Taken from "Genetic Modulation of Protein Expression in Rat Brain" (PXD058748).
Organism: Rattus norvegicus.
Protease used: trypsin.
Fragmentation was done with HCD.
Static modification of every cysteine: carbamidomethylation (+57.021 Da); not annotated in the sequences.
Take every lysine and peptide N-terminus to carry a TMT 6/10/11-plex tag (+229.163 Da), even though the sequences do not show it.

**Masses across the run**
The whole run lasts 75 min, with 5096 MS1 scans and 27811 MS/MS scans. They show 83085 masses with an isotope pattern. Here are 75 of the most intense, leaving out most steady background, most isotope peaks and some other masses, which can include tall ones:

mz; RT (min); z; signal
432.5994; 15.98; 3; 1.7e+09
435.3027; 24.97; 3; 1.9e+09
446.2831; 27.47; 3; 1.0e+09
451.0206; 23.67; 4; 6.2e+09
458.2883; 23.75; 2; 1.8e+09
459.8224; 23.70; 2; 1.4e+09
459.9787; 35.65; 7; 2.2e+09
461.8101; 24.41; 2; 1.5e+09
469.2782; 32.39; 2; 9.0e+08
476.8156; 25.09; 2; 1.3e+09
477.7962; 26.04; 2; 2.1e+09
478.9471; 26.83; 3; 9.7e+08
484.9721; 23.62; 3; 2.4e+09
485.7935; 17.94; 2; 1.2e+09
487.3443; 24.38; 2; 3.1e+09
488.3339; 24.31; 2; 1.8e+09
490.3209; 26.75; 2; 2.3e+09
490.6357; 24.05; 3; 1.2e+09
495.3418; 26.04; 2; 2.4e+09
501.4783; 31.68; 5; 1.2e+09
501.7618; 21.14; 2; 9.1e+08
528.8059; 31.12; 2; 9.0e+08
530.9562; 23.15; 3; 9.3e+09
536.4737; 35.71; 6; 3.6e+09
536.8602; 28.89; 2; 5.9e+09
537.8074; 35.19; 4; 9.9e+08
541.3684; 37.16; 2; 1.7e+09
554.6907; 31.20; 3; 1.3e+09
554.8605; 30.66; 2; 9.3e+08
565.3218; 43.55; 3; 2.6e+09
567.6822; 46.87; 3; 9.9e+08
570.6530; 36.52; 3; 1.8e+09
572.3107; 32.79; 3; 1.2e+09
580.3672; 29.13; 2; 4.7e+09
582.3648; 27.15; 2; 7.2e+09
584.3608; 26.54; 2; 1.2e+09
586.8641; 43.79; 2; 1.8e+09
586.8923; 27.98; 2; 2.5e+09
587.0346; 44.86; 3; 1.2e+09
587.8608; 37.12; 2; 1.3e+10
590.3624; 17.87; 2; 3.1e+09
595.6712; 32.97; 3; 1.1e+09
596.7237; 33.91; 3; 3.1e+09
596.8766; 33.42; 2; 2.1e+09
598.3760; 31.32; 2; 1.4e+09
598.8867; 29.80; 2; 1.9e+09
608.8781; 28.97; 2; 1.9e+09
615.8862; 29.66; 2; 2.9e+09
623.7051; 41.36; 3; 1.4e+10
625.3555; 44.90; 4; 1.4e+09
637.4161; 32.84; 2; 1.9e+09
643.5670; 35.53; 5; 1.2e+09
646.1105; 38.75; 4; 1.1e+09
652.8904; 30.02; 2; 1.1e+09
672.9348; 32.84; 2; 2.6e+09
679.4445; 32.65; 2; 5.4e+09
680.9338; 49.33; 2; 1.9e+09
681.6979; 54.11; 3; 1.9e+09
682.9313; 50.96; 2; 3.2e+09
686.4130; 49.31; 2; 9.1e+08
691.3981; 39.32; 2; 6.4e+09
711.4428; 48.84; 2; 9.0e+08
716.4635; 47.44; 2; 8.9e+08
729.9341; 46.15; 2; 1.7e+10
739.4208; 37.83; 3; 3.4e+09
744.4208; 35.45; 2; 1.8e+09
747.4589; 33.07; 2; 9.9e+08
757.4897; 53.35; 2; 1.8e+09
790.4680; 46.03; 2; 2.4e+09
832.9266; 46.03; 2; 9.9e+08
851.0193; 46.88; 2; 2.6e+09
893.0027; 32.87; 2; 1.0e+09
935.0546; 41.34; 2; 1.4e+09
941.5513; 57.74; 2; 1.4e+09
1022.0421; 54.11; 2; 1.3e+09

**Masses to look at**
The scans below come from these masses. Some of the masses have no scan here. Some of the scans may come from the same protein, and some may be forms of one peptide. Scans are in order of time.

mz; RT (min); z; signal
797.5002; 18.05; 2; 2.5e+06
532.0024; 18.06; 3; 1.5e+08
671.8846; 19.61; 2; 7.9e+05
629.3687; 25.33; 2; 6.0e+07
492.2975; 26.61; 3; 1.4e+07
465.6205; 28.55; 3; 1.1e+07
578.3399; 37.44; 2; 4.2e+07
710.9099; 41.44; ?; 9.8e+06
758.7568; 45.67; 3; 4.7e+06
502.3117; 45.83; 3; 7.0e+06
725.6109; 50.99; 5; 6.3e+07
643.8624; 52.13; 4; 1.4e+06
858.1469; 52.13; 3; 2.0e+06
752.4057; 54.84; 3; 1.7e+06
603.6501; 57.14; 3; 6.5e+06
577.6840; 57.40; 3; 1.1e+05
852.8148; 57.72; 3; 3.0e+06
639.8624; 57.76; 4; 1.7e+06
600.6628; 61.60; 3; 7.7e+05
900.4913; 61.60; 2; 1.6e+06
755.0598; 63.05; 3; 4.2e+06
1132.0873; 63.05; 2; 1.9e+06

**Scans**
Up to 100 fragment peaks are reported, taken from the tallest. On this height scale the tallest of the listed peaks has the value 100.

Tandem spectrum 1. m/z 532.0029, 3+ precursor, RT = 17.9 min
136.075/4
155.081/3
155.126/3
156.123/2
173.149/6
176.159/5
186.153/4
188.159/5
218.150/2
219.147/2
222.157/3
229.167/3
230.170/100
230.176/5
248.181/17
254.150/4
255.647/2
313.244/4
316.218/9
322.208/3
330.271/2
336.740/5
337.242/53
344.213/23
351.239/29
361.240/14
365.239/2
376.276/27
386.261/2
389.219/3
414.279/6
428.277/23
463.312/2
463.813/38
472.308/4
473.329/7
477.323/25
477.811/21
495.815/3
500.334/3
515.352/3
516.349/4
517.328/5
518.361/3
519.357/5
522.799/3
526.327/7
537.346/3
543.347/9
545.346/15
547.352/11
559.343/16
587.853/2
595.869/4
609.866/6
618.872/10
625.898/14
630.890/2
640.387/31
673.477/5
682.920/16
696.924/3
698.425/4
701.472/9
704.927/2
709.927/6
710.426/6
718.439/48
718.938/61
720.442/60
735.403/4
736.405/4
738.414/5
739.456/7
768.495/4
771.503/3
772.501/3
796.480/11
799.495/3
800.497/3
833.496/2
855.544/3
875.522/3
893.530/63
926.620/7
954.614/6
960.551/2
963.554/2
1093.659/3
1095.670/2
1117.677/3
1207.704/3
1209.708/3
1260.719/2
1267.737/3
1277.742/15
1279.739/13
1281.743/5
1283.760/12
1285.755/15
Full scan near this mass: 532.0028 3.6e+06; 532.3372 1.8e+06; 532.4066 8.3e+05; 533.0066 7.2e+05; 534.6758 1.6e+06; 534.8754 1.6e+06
Assigned peaks: 136.075 is immonium Y, 230.170 is tag ion, 254.150 is internal PGV, 316.218 is a1, 344.213 is b1, 351.239 is b2^2+, 376.276 is y1, 428.277 is b4^2+, 477.323 is y2, 477.811 is b5^2+, 526.327 is p-17^3+, 559.343 is b6^2+, 609.866 is b7^2+, 625.898 is y7^2+, 640.387 is y3, 673.477 is a2, 701.472 is b2, 739.456 is y4, 796.480 is y5, 855.544 is b4, 875.522 is y6-18, 893.530 is y6, 926.620 is a5, 954.614 is b5, 1117.677 is b6
Likeliest peptide: NKPGVYTK
Match probability: 99%
Alternative assignments: -
Source protein: Trypsin (P00761, Sus scrofa), a common contaminant

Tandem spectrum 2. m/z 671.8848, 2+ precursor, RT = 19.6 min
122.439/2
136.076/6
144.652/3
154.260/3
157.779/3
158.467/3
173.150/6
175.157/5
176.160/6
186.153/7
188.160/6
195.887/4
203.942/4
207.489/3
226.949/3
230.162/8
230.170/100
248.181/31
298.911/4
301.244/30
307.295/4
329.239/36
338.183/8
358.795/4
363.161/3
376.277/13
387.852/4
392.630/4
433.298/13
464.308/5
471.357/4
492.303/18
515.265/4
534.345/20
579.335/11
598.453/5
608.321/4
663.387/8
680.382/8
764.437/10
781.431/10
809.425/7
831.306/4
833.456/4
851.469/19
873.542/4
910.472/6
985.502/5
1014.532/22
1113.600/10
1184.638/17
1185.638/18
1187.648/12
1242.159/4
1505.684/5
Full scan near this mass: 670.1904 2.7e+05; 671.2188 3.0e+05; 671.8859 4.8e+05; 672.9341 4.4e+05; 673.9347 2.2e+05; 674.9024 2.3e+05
Assigned peaks: 136.076 is immonium Y, 230.170 is tag ion, 301.244 is a1, 329.239 is b1, 376.277 is y1, 433.298 is y2, 464.308 is a2, 492.303 is b2, 534.345 is y3, 579.335 is b3, 663.387 is y4, 680.382 is b4, 764.437 is y5, 781.431 is a5, 809.425 is b5, 833.456 is y6-18, 851.469 is y6, 910.472 is b6, 1014.532 is y7
Likeliest peptide: VYSTETGK
Match probability: 99%
Alternative assignments: -
Source protein: Neurobeachin (Nbea, A0A8I6AP41)

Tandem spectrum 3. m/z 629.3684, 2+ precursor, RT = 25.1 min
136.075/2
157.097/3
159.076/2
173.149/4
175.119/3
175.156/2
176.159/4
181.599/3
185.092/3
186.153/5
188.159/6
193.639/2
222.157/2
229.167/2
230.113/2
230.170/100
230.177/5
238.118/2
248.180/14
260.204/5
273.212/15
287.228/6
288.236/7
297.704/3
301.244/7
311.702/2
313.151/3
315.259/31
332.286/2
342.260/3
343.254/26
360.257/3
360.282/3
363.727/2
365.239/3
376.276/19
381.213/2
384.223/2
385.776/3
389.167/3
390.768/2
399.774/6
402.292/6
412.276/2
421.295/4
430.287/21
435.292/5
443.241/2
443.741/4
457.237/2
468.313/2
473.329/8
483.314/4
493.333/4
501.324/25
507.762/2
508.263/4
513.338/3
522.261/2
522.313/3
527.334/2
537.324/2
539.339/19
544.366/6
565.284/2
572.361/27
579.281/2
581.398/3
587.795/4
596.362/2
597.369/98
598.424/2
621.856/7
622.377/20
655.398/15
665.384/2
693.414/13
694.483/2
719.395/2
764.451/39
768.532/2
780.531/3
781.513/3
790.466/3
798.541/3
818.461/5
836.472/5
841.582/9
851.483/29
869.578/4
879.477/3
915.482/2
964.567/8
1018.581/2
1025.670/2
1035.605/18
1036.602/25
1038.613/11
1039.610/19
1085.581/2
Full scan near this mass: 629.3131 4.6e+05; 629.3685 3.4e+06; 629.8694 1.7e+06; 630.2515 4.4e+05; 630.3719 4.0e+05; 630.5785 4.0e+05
Assigned peaks: 136.075 is immonium Y, 230.113 is internal SAA, 230.170 is tag ion, 315.259 is a1, 343.254 is b1, 376.276 is y1, 402.292 is a2, 412.276 is b2-18, 430.287 is b2, 473.329 is a3, 483.314 is b3-18, 501.324 is b3, 522.313 is y2-17, 539.339 is y2, 544.366 is a4, 572.361 is b4, 597.369 is p-64^2+, 622.377 is y3-64, 655.398 is b5-64, 693.414 is y4-64, 719.395 is b5, 764.451 is y5-64, 818.461 is b6-64, 851.483 is y6-64, 915.482 is y6
Likeliest peptide: ISAAM(+15.99)YK
Match probability: 99%
Alternative assignments: -
Source protein: a variant or close relative of Cytoplasmic FMR1-interacting protein (Cyfip1, A0ABK0LKV3)

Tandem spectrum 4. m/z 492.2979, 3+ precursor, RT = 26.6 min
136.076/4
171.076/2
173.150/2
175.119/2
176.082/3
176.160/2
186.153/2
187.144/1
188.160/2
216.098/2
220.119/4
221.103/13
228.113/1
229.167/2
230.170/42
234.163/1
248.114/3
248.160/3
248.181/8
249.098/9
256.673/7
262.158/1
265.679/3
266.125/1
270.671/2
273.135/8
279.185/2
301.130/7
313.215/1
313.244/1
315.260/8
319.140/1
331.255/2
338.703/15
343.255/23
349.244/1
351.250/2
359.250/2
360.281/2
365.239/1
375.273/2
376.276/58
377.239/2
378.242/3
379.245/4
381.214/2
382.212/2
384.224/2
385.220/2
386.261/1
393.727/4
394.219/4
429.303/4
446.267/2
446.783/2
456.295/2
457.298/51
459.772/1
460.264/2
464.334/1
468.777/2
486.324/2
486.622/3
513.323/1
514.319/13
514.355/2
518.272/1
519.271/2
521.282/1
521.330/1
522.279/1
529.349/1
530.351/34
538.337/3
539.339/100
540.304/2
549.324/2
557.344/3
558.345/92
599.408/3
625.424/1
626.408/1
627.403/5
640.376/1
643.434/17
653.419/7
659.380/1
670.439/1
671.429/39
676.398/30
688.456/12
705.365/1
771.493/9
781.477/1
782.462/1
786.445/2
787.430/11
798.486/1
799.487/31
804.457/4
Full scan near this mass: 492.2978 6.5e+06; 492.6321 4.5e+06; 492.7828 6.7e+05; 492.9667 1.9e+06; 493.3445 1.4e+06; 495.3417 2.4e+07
Assigned peaks: 136.076 is immonium Y, 216.098 is internal NT, 230.170 is tag ion, 266.125 is internal QH, 273.135 is internal HY-28, 301.130 is internal HY, 315.260 is a1, 338.703 is y3^2+, 343.255 is b1, 359.250 is y1-17, 376.276 is y1, 394.219 is y4-17^2+, 429.303 is a2, 457.298 is b2, 459.772 is b6-18^2+, 460.264 is b6-17^2+, 468.777 is b6^2+, 486.622 is p-17^3+, 521.330 is y2-18, 530.351 is a3, 539.339 is y2, 558.345 is b3, 643.434 is a4, 653.419 is b4-18, 671.429 is b4, 676.398 is y3, 771.493 is a5, 781.477 is b5-18, 782.462 is b5-17, 786.445 is y4-18, 787.430 is y4-17, 799.487 is b5, 804.457 is y4
Likeliest peptide: LNTLQHYK
Match probability: 99%
Alternative assignments: -
Source protein: Plexin-B1 (Plxnb1, D3ZDX5)

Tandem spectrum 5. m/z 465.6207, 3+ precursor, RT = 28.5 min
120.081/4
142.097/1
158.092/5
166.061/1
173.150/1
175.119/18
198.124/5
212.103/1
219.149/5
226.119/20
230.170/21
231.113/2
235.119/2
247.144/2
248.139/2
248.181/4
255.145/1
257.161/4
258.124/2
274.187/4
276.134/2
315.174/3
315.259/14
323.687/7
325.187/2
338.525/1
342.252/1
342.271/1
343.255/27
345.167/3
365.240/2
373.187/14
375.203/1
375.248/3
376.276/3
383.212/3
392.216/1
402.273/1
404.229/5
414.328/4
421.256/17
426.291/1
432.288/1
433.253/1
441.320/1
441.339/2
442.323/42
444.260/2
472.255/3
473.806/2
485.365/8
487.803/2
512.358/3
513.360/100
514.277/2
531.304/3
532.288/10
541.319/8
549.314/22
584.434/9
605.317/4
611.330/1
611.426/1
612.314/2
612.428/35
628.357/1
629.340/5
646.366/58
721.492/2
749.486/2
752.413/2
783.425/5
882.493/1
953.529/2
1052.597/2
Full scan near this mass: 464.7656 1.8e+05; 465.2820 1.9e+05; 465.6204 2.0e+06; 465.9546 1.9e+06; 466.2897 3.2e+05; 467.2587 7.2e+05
Assigned peaks: 120.081 is immonium F, 158.092 is y1-17, 175.119 is y1, 198.124 is internal PQ-28, 219.149 is internal FV-28, 226.119 is internal PQ, 230.170 is tag ion, 235.119 is internal HP, 247.144 is internal FV, 248.139 is internal QF-28, 257.161 is y2-17, 274.187 is y2, 276.134 is internal QF, 315.174 is y5-17^2+, 315.259 is a1, 323.687 is y5^2+, 343.255 is b1, 373.187 is internal PQF, 375.203 is internal QFV, 375.248 is b5^2+, 392.216 is y6^2+, 404.229 is y3-17, 414.328 is a2, 421.256 is y3, 442.323 is b2, 472.255 is internal PQFV, 485.365 is a3, 487.803 is b7^2+, 513.360 is b3, 531.304 is y4-18, 532.288 is y4-17, 549.314 is y4, 584.434 is a4, 612.428 is b4, 629.340 is y5-17, 646.366 is y5, 721.492 is a5, 749.486 is b5, 783.425 is y6, 882.493 is y7, 953.529 is y8, 1052.597 is y9
Likeliest peptide: IVAVHPQFVR
Match probability: 99%
Alternative assignments: -
Source protein: Vacuolar protein sorting-associated protein 41 homolog (Vps41, A0A8I5ZWM9)

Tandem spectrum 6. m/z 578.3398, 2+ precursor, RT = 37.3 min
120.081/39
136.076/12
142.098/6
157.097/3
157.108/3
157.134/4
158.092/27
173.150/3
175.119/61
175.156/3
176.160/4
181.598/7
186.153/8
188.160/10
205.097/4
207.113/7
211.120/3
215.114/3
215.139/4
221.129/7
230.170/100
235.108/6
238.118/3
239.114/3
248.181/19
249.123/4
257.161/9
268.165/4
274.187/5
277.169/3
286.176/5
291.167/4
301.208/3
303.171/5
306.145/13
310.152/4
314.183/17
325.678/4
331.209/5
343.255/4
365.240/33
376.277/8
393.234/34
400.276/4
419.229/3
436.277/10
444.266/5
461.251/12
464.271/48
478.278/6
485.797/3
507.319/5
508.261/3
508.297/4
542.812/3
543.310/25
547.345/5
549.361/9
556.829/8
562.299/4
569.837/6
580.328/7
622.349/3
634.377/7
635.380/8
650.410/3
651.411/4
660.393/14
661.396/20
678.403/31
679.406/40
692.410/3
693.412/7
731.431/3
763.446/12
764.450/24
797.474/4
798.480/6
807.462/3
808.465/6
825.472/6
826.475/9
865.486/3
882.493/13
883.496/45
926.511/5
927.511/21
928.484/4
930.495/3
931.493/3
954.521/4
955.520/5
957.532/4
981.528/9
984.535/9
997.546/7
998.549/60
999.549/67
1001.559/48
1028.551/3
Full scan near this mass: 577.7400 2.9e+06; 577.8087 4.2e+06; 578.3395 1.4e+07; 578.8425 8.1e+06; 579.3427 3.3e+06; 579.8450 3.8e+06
Assigned peaks: 120.081 is immonium F, 136.076 is immonium Y, 157.108 is y1-18, 158.092 is y1-17, 175.119 is y1, 230.170 is tag ion, 257.161 is y2-17, 268.165 is internal ALT-18, 274.187 is y2, 286.176 is internal ALT, 306.145 is internal TFG, 314.183 is y3-17, 331.209 is y3, 365.240 is a1, 393.234 is b1, 419.229 is internal LTFG, 436.277 is a2, 461.251 is y4-17, 464.271 is b2, 478.278 is y4, 549.361 is a3, 562.299 is y5-17, 650.410 is a4, 660.393 is b4-18, 678.403 is b4, 692.410 is y6, 763.446 is y7, 797.474 is a5, 807.462 is b5-18, 825.472 is b5, 882.493 is b6
Likeliest peptide: YALTFGVR
Match probability: 99%
Alternative assignments: -
Source protein: Phospholipid-transporting ATPase (Atp8a1, A6JDA0)

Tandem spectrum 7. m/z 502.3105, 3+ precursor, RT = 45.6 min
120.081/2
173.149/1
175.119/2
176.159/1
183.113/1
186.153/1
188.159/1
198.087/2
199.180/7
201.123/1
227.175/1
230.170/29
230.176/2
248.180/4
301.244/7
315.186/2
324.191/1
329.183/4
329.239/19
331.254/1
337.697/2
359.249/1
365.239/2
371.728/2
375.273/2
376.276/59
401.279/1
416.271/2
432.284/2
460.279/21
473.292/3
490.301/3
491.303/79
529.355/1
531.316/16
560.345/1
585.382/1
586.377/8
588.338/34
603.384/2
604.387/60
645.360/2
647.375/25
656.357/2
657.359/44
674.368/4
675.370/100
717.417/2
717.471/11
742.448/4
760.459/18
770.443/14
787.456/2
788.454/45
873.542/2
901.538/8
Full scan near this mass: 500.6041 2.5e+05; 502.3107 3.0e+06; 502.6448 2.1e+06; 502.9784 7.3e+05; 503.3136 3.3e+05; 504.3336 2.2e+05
Assigned peaks: 183.113 is internal SL-18, 199.180 is internal LL-28, 201.123 is internal SL, 227.175 is internal LL, 230.170 is tag ion, 301.244 is a1, 329.183 is internal AGSL, 329.239 is b1, 359.249 is y1-17, 376.276 is y1, 432.284 is a2, 460.279 is b2, 473.292 is y2-18, 491.303 is y2, 531.316 is b3, 560.345 is a4, 586.377 is y3-18, 588.338 is b4, 604.387 is y3, 647.375 is a5, 657.359 is b5-18, 675.370 is b5, 717.471 is y4, 760.459 is a6, 770.443 is b6-18, 788.454 is b6, 873.542 is a7, 901.538 is b7
Likeliest peptide: VMAGSLLLDK
Match probability: 99%
Alternative assignments: -
Source protein: Cytoplasmic FMR1-interacting protein (Cyfip1, A0ABK0LKV3)

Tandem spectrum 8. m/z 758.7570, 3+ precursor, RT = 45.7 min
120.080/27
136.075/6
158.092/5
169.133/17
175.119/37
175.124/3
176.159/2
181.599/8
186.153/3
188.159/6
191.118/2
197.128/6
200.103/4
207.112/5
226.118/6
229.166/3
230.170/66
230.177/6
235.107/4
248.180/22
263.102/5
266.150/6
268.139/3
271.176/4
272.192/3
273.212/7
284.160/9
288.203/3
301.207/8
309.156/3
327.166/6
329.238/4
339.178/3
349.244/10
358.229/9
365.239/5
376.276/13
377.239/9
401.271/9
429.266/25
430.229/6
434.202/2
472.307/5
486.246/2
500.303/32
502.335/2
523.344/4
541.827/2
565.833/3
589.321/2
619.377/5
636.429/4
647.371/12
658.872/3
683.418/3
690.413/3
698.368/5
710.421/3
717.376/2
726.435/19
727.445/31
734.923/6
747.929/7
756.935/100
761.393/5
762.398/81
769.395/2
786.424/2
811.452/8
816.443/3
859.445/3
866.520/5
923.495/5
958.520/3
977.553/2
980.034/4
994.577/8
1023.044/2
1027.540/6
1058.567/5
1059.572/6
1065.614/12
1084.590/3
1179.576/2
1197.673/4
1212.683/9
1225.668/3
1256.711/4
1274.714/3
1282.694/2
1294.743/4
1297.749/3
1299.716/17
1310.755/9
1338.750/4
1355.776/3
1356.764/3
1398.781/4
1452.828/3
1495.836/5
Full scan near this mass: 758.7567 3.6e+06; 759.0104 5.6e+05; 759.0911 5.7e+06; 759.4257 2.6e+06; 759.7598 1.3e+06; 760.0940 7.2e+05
Assigned peaks: 120.080 is immonium F, 158.092 is y1-17, 169.133 is internal PV-28, 175.119 is y1, 197.128 is internal PV, 200.103 is internal AQ, 207.112 is internal SF-28, 226.118 is internal PQ, 230.170 is tag ion, 235.107 is internal SF, 263.102 is internal FD, 266.150 is internal PVS-18, 271.176 is y2-17, 273.212 is a1, 284.160 is internal PVS, 288.203 is y2, 301.207 is b1, 309.156 is internal PQT-18, 327.166 is internal PQT, 358.229 is b2, 401.271 is a3, 429.266 is b3, 434.202 is internal SFAQ, 472.307 is a4, 500.303 is b4, 502.335 is y4, 541.827 is y9^2+, 619.377 is a5, 647.371 is b5, 658.872 is y11^2+, 710.421 is y6-17, 727.445 is y6, 747.929 is y13-18^2+, 756.935 is y13^2+, 762.398 is b6, 859.445 is b7, 866.520 is y7-17, 923.495 is y16^2+, 958.520 is b8, 994.577 is y8-17, 1027.540 is b9-18, 1065.614 is y9-17, 1212.683 is y10-17, 1299.716 is y11-17, 1398.781 is y12-17, 1495.836 is y13-17
Likeliest peptide: AGAAFDPVSFAQRPQTLLR
Match probability: 99%
Alternative assignments: -
Source protein: Synaptogyrin 3 (Syngr3, D4ABK1)

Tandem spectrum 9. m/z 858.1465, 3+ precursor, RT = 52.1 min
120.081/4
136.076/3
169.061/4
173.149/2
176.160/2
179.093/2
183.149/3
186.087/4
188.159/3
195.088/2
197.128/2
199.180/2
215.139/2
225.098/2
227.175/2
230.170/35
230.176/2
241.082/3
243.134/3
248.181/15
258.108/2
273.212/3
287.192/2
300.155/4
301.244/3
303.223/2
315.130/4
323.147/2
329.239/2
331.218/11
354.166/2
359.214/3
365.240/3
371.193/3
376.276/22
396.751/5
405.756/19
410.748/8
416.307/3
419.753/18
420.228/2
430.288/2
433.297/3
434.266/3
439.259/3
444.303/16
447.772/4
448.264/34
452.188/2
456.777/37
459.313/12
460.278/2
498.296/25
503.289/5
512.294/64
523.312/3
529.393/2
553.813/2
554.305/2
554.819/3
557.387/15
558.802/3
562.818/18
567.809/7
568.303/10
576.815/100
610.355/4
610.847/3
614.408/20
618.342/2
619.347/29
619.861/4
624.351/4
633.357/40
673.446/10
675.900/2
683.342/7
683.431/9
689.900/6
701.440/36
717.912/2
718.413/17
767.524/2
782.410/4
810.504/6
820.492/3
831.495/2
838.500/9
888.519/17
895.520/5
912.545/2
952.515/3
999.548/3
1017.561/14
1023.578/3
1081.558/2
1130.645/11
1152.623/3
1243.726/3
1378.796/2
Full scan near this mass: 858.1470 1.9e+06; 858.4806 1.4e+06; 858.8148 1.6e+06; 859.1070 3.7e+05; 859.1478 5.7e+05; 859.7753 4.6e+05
Assigned peaks: 186.087 is internal GQ, 195.088 is internal HG, 199.180 is internal LL-28, 215.139 is internal EL-28, 225.098 is internal SH, 227.175 is internal LL, 230.170 is tag ion, 243.134 is internal EL, 258.108 is internal QE, 300.155 is internal IEG, 303.223 is a1, 315.130 is internal GQE, 323.147 is internal HGQ, 331.218 is b1, 371.193 is internal QEL, 376.276 is y1, 410.748 is b6-18^2+, 416.307 is a2, 419.753 is b6^2+, 439.259 is b7-18^2+, 444.303 is b2, 448.264 is b7^2+, 452.188 is internal HGQE, 459.313 is y2-64, 503.289 is b8-18^2+, 512.294 is b8^2+, 523.312 is y2, 529.393 is a3, 557.387 is b3, 567.809 is b9-18^2+, 568.303 is b9-17^2+, 576.815 is b9^2+, 614.408 is b4, 619.347 is y3-64, 624.351 is b10-18^2+, 633.357 is b10^2+, 673.446 is a5, 683.342 is y3, 683.431 is b5-18, 689.900 is b11^2+, 701.440 is b5, 718.413 is y4-64, 782.410 is y4, 810.504 is a6, 820.492 is b6-18, 831.495 is y5-64, 838.500 is b6, 888.519 is y6-64, 895.520 is b7, 952.515 is y6, 1017.561 is y7-64, 1023.578 is b8, 1081.558 is y7, 1130.645 is y8-64, 1152.623 is b9, 1243.726 is y9-64, 1378.796 is b11
Likeliest peptide: TLLGSHGQELLIEGLVCM(+15.99)K
Match probability: 99%
Alternative assignments: -
Source protein: Neurobeachin (Nbea, A0A8I6AP41)

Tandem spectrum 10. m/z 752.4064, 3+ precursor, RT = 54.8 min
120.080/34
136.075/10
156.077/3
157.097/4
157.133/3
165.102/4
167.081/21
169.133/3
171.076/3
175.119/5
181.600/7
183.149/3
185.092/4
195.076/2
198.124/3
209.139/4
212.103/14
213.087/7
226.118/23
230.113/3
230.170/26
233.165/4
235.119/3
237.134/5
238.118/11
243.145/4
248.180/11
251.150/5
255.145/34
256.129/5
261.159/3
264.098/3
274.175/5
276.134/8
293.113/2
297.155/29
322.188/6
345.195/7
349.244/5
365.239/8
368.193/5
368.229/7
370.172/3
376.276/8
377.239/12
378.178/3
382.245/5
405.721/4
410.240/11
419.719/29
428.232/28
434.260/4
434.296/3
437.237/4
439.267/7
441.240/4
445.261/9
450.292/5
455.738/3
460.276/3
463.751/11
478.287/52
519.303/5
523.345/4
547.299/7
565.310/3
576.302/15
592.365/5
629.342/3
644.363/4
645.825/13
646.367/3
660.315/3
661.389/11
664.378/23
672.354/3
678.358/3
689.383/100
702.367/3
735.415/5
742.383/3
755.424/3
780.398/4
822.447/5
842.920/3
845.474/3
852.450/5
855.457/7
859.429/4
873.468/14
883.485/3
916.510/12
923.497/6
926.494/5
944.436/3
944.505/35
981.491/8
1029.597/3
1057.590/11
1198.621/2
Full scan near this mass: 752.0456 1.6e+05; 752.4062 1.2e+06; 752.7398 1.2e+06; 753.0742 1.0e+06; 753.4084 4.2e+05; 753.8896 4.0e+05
Assigned peaks: 120.080 is immonium F, 157.097 is internal PS-28, 167.081 is internal PS-18, 185.092 is internal PS, 198.124 is internal PQ-28, 212.103 is internal PN, 226.118 is internal PQ, 230.113 is internal QT, 230.170 is tag ion, 233.165 is internal IF-28, 237.134 is y2-18, 238.118 is internal PSA-18, 251.150 is internal LH, 255.145 is y2, 256.129 is internal PSA, 261.159 is internal IF, 276.134 is internal FQ, 297.155 is internal APQ, 322.188 is internal ALH, 349.244 is a1, 368.193 is internal APQA, 368.229 is y3, 370.172 is internal NPSA, 377.239 is b1, 410.240 is internal PQAL, 439.267 is y4, 450.292 is a2, 460.276 is b2-18, 478.287 is b2, 547.299 is internal PQALH, 661.389 is a4, 664.378 is y6, 672.354 is b4-17, 689.383 is b4, 735.415 is y7, 822.447 is y8, 845.474 is a6, 855.457 is b6-18, 873.468 is b6, 916.510 is a7, 923.497 is y9, 926.494 is b7-18, 944.505 is b7, 1029.597 is a8, 1057.590 is b8, 1198.621 is y11
Likeliest peptide: FTPNPSAIFQTSAPQALHV
Match probability: 99%
Alternative assignments: -
Source protein: MAP6 domain containing 1 (Map6d1, A0ABK0L8G5)

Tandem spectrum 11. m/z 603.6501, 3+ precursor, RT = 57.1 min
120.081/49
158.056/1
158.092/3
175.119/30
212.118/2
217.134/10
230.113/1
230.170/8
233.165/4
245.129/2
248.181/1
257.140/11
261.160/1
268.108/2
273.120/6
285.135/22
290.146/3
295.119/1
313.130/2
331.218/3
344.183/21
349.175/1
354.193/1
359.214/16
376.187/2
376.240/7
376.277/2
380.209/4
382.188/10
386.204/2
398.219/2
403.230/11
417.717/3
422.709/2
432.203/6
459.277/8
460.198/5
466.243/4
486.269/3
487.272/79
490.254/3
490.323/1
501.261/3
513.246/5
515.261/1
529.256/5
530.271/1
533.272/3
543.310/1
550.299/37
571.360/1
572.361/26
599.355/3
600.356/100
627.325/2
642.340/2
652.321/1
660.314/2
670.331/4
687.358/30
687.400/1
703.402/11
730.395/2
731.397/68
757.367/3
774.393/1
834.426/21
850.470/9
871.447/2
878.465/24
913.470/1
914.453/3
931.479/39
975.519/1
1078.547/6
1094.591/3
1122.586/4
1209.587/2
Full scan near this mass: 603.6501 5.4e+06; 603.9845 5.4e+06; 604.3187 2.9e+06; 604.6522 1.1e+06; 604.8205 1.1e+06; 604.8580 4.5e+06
Assigned peaks: 120.081 is immonium F, 158.092 is y1-17, 175.119 is y1, 217.134 is internal FP-28, 230.170 is tag ion, 233.165 is internal FL-28, 245.129 is internal FP, 257.140 is internal FH-28, 261.160 is internal FL, 273.120 is y2-17, 285.135 is internal FH, 290.146 is y2, 331.218 is a1, 344.183 is y5^2+, 359.214 is b1, 376.187 is internal FLD, 382.188 is internal PFH, 386.204 is y3-17, 398.219 is internal HFL, 403.230 is y3, 417.717 is y6^2+, 432.203 is internal FHF, 459.277 is a2, 466.243 is y7^2+, 487.272 is b2, 513.246 is internal HFLD, 529.256 is internal FPFH, 533.272 is y4-17, 550.299 is y4, 572.361 is a3, 600.356 is b3, 642.340 is internal PFHFL, 670.331 is y5-17, 687.358 is y5, 703.402 is a4, 731.397 is b4, 757.367 is internal PFHFLD, 834.426 is y6, 850.470 is a5, 878.465 is b5, 913.470 is y7-18, 914.453 is y7-17, 931.479 is y7, 975.519 is b6, 1078.547 is y8, 1094.591 is a7, 1122.586 is b7, 1209.587 is y9
Likeliest peptide: EQLMFPFHFLDR
Match probability: 99%
Alternative assignments: -
Source protein: Small ribosomal subunit protein uS9m (Mrps9, A6INQ7)

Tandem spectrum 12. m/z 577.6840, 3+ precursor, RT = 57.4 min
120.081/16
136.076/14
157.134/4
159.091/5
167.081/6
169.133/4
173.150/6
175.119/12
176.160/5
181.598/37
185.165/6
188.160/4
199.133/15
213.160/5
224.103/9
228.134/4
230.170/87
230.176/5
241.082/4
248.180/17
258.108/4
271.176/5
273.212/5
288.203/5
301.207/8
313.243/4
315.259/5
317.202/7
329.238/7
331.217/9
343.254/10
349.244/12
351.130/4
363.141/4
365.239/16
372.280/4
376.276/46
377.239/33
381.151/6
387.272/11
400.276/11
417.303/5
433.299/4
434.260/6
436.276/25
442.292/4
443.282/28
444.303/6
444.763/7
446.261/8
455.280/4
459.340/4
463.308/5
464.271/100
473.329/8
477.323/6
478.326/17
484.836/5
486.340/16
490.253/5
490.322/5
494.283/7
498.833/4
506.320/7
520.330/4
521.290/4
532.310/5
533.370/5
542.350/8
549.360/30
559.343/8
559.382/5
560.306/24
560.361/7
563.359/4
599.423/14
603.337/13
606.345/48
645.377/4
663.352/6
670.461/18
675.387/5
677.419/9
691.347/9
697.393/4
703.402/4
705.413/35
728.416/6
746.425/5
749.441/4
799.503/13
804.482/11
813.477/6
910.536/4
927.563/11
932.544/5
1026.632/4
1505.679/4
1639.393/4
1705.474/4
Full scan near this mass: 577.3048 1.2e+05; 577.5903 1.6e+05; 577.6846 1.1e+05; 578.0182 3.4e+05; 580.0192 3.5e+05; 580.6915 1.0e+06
Assigned peaks: 136.076 is immonium Y, 175.119 is y1, 230.170 is tag ion, 271.176 is y2-17, 288.203 is y2, 329.238 is b1, 387.272 is y3, 443.282 is b2, 455.280 is y8-18^2+, 486.340 is y4, 599.423 is y5, 606.345 is b3, 670.461 is y6, 677.419 is a4, 705.413 is b4, 799.503 is y7, 804.482 is b5, 910.536 is y8-17, 927.563 is y8, 932.544 is b6, 1026.632 is y9
Likeliest peptide: VNYVVQEAIVVIR
Match probability: 99%
Alternative assignments: -
Source protein: AP-2 complex subunit beta (Ap2b1, P62944)

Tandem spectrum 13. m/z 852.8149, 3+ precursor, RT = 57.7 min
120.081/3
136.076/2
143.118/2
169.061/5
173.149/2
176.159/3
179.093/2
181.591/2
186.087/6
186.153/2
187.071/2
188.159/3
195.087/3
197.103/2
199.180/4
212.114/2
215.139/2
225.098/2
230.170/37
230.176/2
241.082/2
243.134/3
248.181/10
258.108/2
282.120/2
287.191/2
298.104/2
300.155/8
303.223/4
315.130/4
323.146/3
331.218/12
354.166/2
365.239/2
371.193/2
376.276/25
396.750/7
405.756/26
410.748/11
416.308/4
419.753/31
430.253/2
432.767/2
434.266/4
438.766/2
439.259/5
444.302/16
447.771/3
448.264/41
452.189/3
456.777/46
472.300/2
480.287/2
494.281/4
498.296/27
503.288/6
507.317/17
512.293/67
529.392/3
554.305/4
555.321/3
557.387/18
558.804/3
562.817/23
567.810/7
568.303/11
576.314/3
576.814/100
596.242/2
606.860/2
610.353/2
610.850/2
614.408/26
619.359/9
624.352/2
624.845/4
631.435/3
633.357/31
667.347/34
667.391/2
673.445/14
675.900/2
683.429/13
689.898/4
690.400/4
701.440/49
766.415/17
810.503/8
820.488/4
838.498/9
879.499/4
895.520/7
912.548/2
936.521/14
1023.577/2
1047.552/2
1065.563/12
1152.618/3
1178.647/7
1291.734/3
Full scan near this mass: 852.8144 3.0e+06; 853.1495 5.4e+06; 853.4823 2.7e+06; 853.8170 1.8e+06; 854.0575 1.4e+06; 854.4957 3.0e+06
Against scan 9, the neutral mass is about 15.99 Da lighter. Recurring here: scan 9's b7^2+, b8, b8^2+, b9, b9^2+, b10^2+, b11^2+ and y1. Shifted by that mass: that scan's y2 to 507.317, y3 to 667.347, y4 to 766.415, y6 to 936.521, y7 to 1065.563.
Assigned peaks: 169.061 is internal EG-18, 186.087 is internal GQ, 187.071 is internal EG, 195.087 is internal HG, 197.103 is internal SH-28, 215.139 is internal EL-28, 225.098 is internal SH, 230.170 is tag ion, 243.134 is internal EL, 258.108 is internal QE, 282.120 is internal GSH, 300.155 is internal IEG, 303.223 is a1, 315.130 is internal GQE, 323.146 is internal HGQ, 331.218 is b1, 371.193 is internal QEL, 376.276 is y1, 410.748 is b6-18^2+, 416.308 is a2, 419.753 is b6^2+, 439.259 is b7-18^2+, 444.302 is b2, 448.264 is b7^2+, 452.189 is internal HGQE, 503.288 is b8-18^2+, 507.317 is y2, 512.293 is b8^2+, 529.392 is a3, 557.387 is b3, 567.810 is b9-18^2+, 568.303 is b9-17^2+, 576.814 is b9^2+, 614.408 is b4, 624.352 is b10-18^2+, 624.845 is b10-17^2+, 633.357 is b10^2+, 667.347 is y3, 673.445 is a5, 683.429 is b5-18, 689.898 is b11^2+, 690.400 is b11^2+ isotope, 701.440 is b5, 766.415 is y4, 810.503 is a6, 820.488 is b6-18, 838.498 is b6, 879.499 is y5, 895.520 is b7, 936.521 is y6, 1023.577 is b8, 1047.552 is y7-18, 1065.563 is y7, 1152.618 is b9, 1178.647 is y8, 1291.734 is y9
Likeliest peptide: TLLGSHGQELLIEGLVCMK
Match probability: 99%
Alternative assignments: -
Source protein: Neurobeachin (Nbea, A0A8I6AP41)

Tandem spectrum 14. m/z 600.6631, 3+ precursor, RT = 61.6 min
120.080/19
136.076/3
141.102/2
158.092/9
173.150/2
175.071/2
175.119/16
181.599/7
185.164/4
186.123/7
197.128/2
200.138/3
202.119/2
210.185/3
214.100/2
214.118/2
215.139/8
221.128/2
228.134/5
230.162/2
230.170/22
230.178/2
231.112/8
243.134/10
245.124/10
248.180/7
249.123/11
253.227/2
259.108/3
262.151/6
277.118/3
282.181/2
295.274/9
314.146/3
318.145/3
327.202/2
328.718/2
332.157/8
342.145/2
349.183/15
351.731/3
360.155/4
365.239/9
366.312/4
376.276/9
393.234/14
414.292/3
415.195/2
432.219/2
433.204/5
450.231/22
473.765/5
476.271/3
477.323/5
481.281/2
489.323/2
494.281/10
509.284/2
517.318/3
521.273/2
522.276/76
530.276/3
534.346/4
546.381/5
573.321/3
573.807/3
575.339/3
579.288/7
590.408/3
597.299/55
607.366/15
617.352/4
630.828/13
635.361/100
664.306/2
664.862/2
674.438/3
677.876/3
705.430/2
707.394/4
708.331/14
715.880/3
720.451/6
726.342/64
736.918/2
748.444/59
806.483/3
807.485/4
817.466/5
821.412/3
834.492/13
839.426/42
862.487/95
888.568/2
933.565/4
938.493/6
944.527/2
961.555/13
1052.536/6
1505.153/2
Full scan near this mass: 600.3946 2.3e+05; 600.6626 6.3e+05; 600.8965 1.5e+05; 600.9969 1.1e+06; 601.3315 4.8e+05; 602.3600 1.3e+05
Assigned peaks: 120.080 is immonium F, 136.076 is immonium Y, 158.092 is y1-17, 175.071 is internal SS, 175.119 is y1, 186.123 is internal NV-28, 200.138 is internal LN-28, 214.118 is internal NV, 215.139 is internal EL-28, 221.128 is internal FT-28, 228.134 is internal LN, 230.170 is tag ion, 231.112 is internal FT-18, 243.134 is internal EL, 245.124 is y2-17, 249.123 is internal FT, 259.108 is internal EF-18, 262.151 is y2, 277.118 is internal EF, 327.202 is internal LNV, 332.157 is y3-17, 349.183 is y3, 365.239 is a1, 393.234 is b1, 432.219 is y4-18, 433.204 is y4-17, 450.231 is y4, 494.281 is a2, 522.276 is b2, 579.288 is y5-18, 597.299 is y5, 607.366 is a3, 617.352 is b3-18, 635.361 is b3, 708.331 is y6-18, 720.451 is a4, 726.342 is y6, 748.444 is b4, 821.412 is y7-18, 834.492 is a5, 839.426 is y7, 862.487 is b5, 933.565 is a6, 938.493 is y8, 944.527 is b6-17, 961.555 is b6, 1052.536 is y9
Likeliest peptide: YELLNVLEFTSSR
Match probability: 99%
Alternative assignments: -
Source protein: Phospholipid-transporting ATPase (Atp8a1, A6JDA0)

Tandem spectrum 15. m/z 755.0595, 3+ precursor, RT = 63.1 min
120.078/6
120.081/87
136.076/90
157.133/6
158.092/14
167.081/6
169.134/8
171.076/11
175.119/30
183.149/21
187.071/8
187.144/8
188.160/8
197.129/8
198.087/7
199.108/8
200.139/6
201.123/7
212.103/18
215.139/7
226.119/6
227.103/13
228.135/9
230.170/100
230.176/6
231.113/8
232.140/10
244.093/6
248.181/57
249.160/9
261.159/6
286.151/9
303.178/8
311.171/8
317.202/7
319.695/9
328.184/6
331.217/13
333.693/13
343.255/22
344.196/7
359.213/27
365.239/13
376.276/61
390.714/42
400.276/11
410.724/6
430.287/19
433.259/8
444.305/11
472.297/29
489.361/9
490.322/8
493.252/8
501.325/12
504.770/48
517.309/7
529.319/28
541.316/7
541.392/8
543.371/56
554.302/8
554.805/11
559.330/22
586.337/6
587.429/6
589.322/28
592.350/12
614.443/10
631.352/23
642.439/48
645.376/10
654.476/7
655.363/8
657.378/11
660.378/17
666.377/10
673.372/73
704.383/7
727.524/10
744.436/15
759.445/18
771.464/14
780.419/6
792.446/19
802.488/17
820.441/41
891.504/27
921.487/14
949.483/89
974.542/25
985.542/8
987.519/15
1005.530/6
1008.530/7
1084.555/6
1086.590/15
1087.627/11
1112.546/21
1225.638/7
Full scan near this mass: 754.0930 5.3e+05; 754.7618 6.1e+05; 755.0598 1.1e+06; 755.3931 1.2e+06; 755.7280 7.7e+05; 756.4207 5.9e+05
Assigned peaks: 120.081 is immonium F, 136.076 is immonium Y, 158.092 is y1-17, 175.119 is y1, 230.170 is tag ion, 232.140 is y2, 286.151 is y3-17, 303.178 is y3, 331.217 is a1, 359.213 is b1, 444.305 is a2, 472.297 is b2, 517.309 is y5, 541.316 is b3-18, 559.330 is b3, 631.352 is y6, 645.376 is a4, 655.363 is b4-18, 673.372 is b4, 744.436 is y7, 792.446 is a5, 820.441 is b5, 891.504 is y8, 921.487 is a6, 949.483 is b6, 974.542 is y9-64, 1084.555 is a7, 1087.627 is y10-64, 1112.546 is b7, 1225.638 is b8
Likeliest peptide: EISNFEYLM(+15.99)FLNTIAGR
Match probability: 99%
Alternative assignments: -
Source protein: Neurobeachin (Nbea, A0A8I6AP41)

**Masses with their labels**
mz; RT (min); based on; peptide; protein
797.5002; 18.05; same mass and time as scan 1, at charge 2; NKPGVYTK; Trypsin (P00761) of Sus scrofa, a contaminant
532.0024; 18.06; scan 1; NKPGVYTK; Trypsin (P00761) of Sus scrofa, a contaminant
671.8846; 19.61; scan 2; VYSTETGK; Nbea
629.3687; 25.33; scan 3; ISAAM(+15.99)YK; a variant or close relative of Cyfip1
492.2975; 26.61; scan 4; LNTLQHYK; Plxnb1
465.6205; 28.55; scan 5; IVAVHPQFVR; Vps41
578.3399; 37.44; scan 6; YALTFGVR; Atp8a1
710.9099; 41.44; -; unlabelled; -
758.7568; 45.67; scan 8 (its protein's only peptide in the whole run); AGAAFDPVSFAQRPQTLLR; Syngr3 (rests on one peptide)
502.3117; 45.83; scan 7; VMAGSLLLDK; Cyfip1
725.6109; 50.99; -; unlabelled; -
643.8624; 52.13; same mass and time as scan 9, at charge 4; TLLGSHGQELLIEGLVCM(+15.99)K; Nbea
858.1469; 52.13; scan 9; TLLGSHGQELLIEGLVCM(+15.99)K; Nbea
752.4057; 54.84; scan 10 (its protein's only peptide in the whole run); FTPNPSAIFQTSAPQALHV; Map6d1 (rests on one peptide)
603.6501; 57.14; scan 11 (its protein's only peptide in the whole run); EQLMFPFHFLDR; Mrps9 (rests on one peptide)
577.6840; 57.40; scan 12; VNYVVQEAIVVIR; Ap2b1
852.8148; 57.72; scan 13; TLLGSHGQELLIEGLVCMK; Nbea
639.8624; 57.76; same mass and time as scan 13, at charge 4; TLLGSHGQELLIEGLVCMK; Nbea
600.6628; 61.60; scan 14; YELLNVLEFTSSR; Atp8a1
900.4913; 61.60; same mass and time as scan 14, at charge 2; YELLNVLEFTSSR; Atp8a1
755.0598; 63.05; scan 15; EISNFEYLM(+15.99)FLNTIAGR; Nbea
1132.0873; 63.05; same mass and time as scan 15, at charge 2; EISNFEYLM(+15.99)FLNTIAGR; Nbea

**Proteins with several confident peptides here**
- Scans 2, 9, 13 and 15: 3 peptides of Neurobeachin (Nbea, A0A8I6AP41). These scans cover residues 1902-1920, 2282-2298 and 2714-2721 of its 2956 residues.
- Scans 3 and 7: 2 peptides of Cytoplasmic FMR1-interacting protein (Cyfip1, A0ABK0LKV3) or of its close relatives.
- Scans 6 and 14: 2 peptides of Phospholipid-transporting ATPase (Atp8a1, A6JDA0). These scans cover residues 526-538 and 736-743 of its 1088 residues.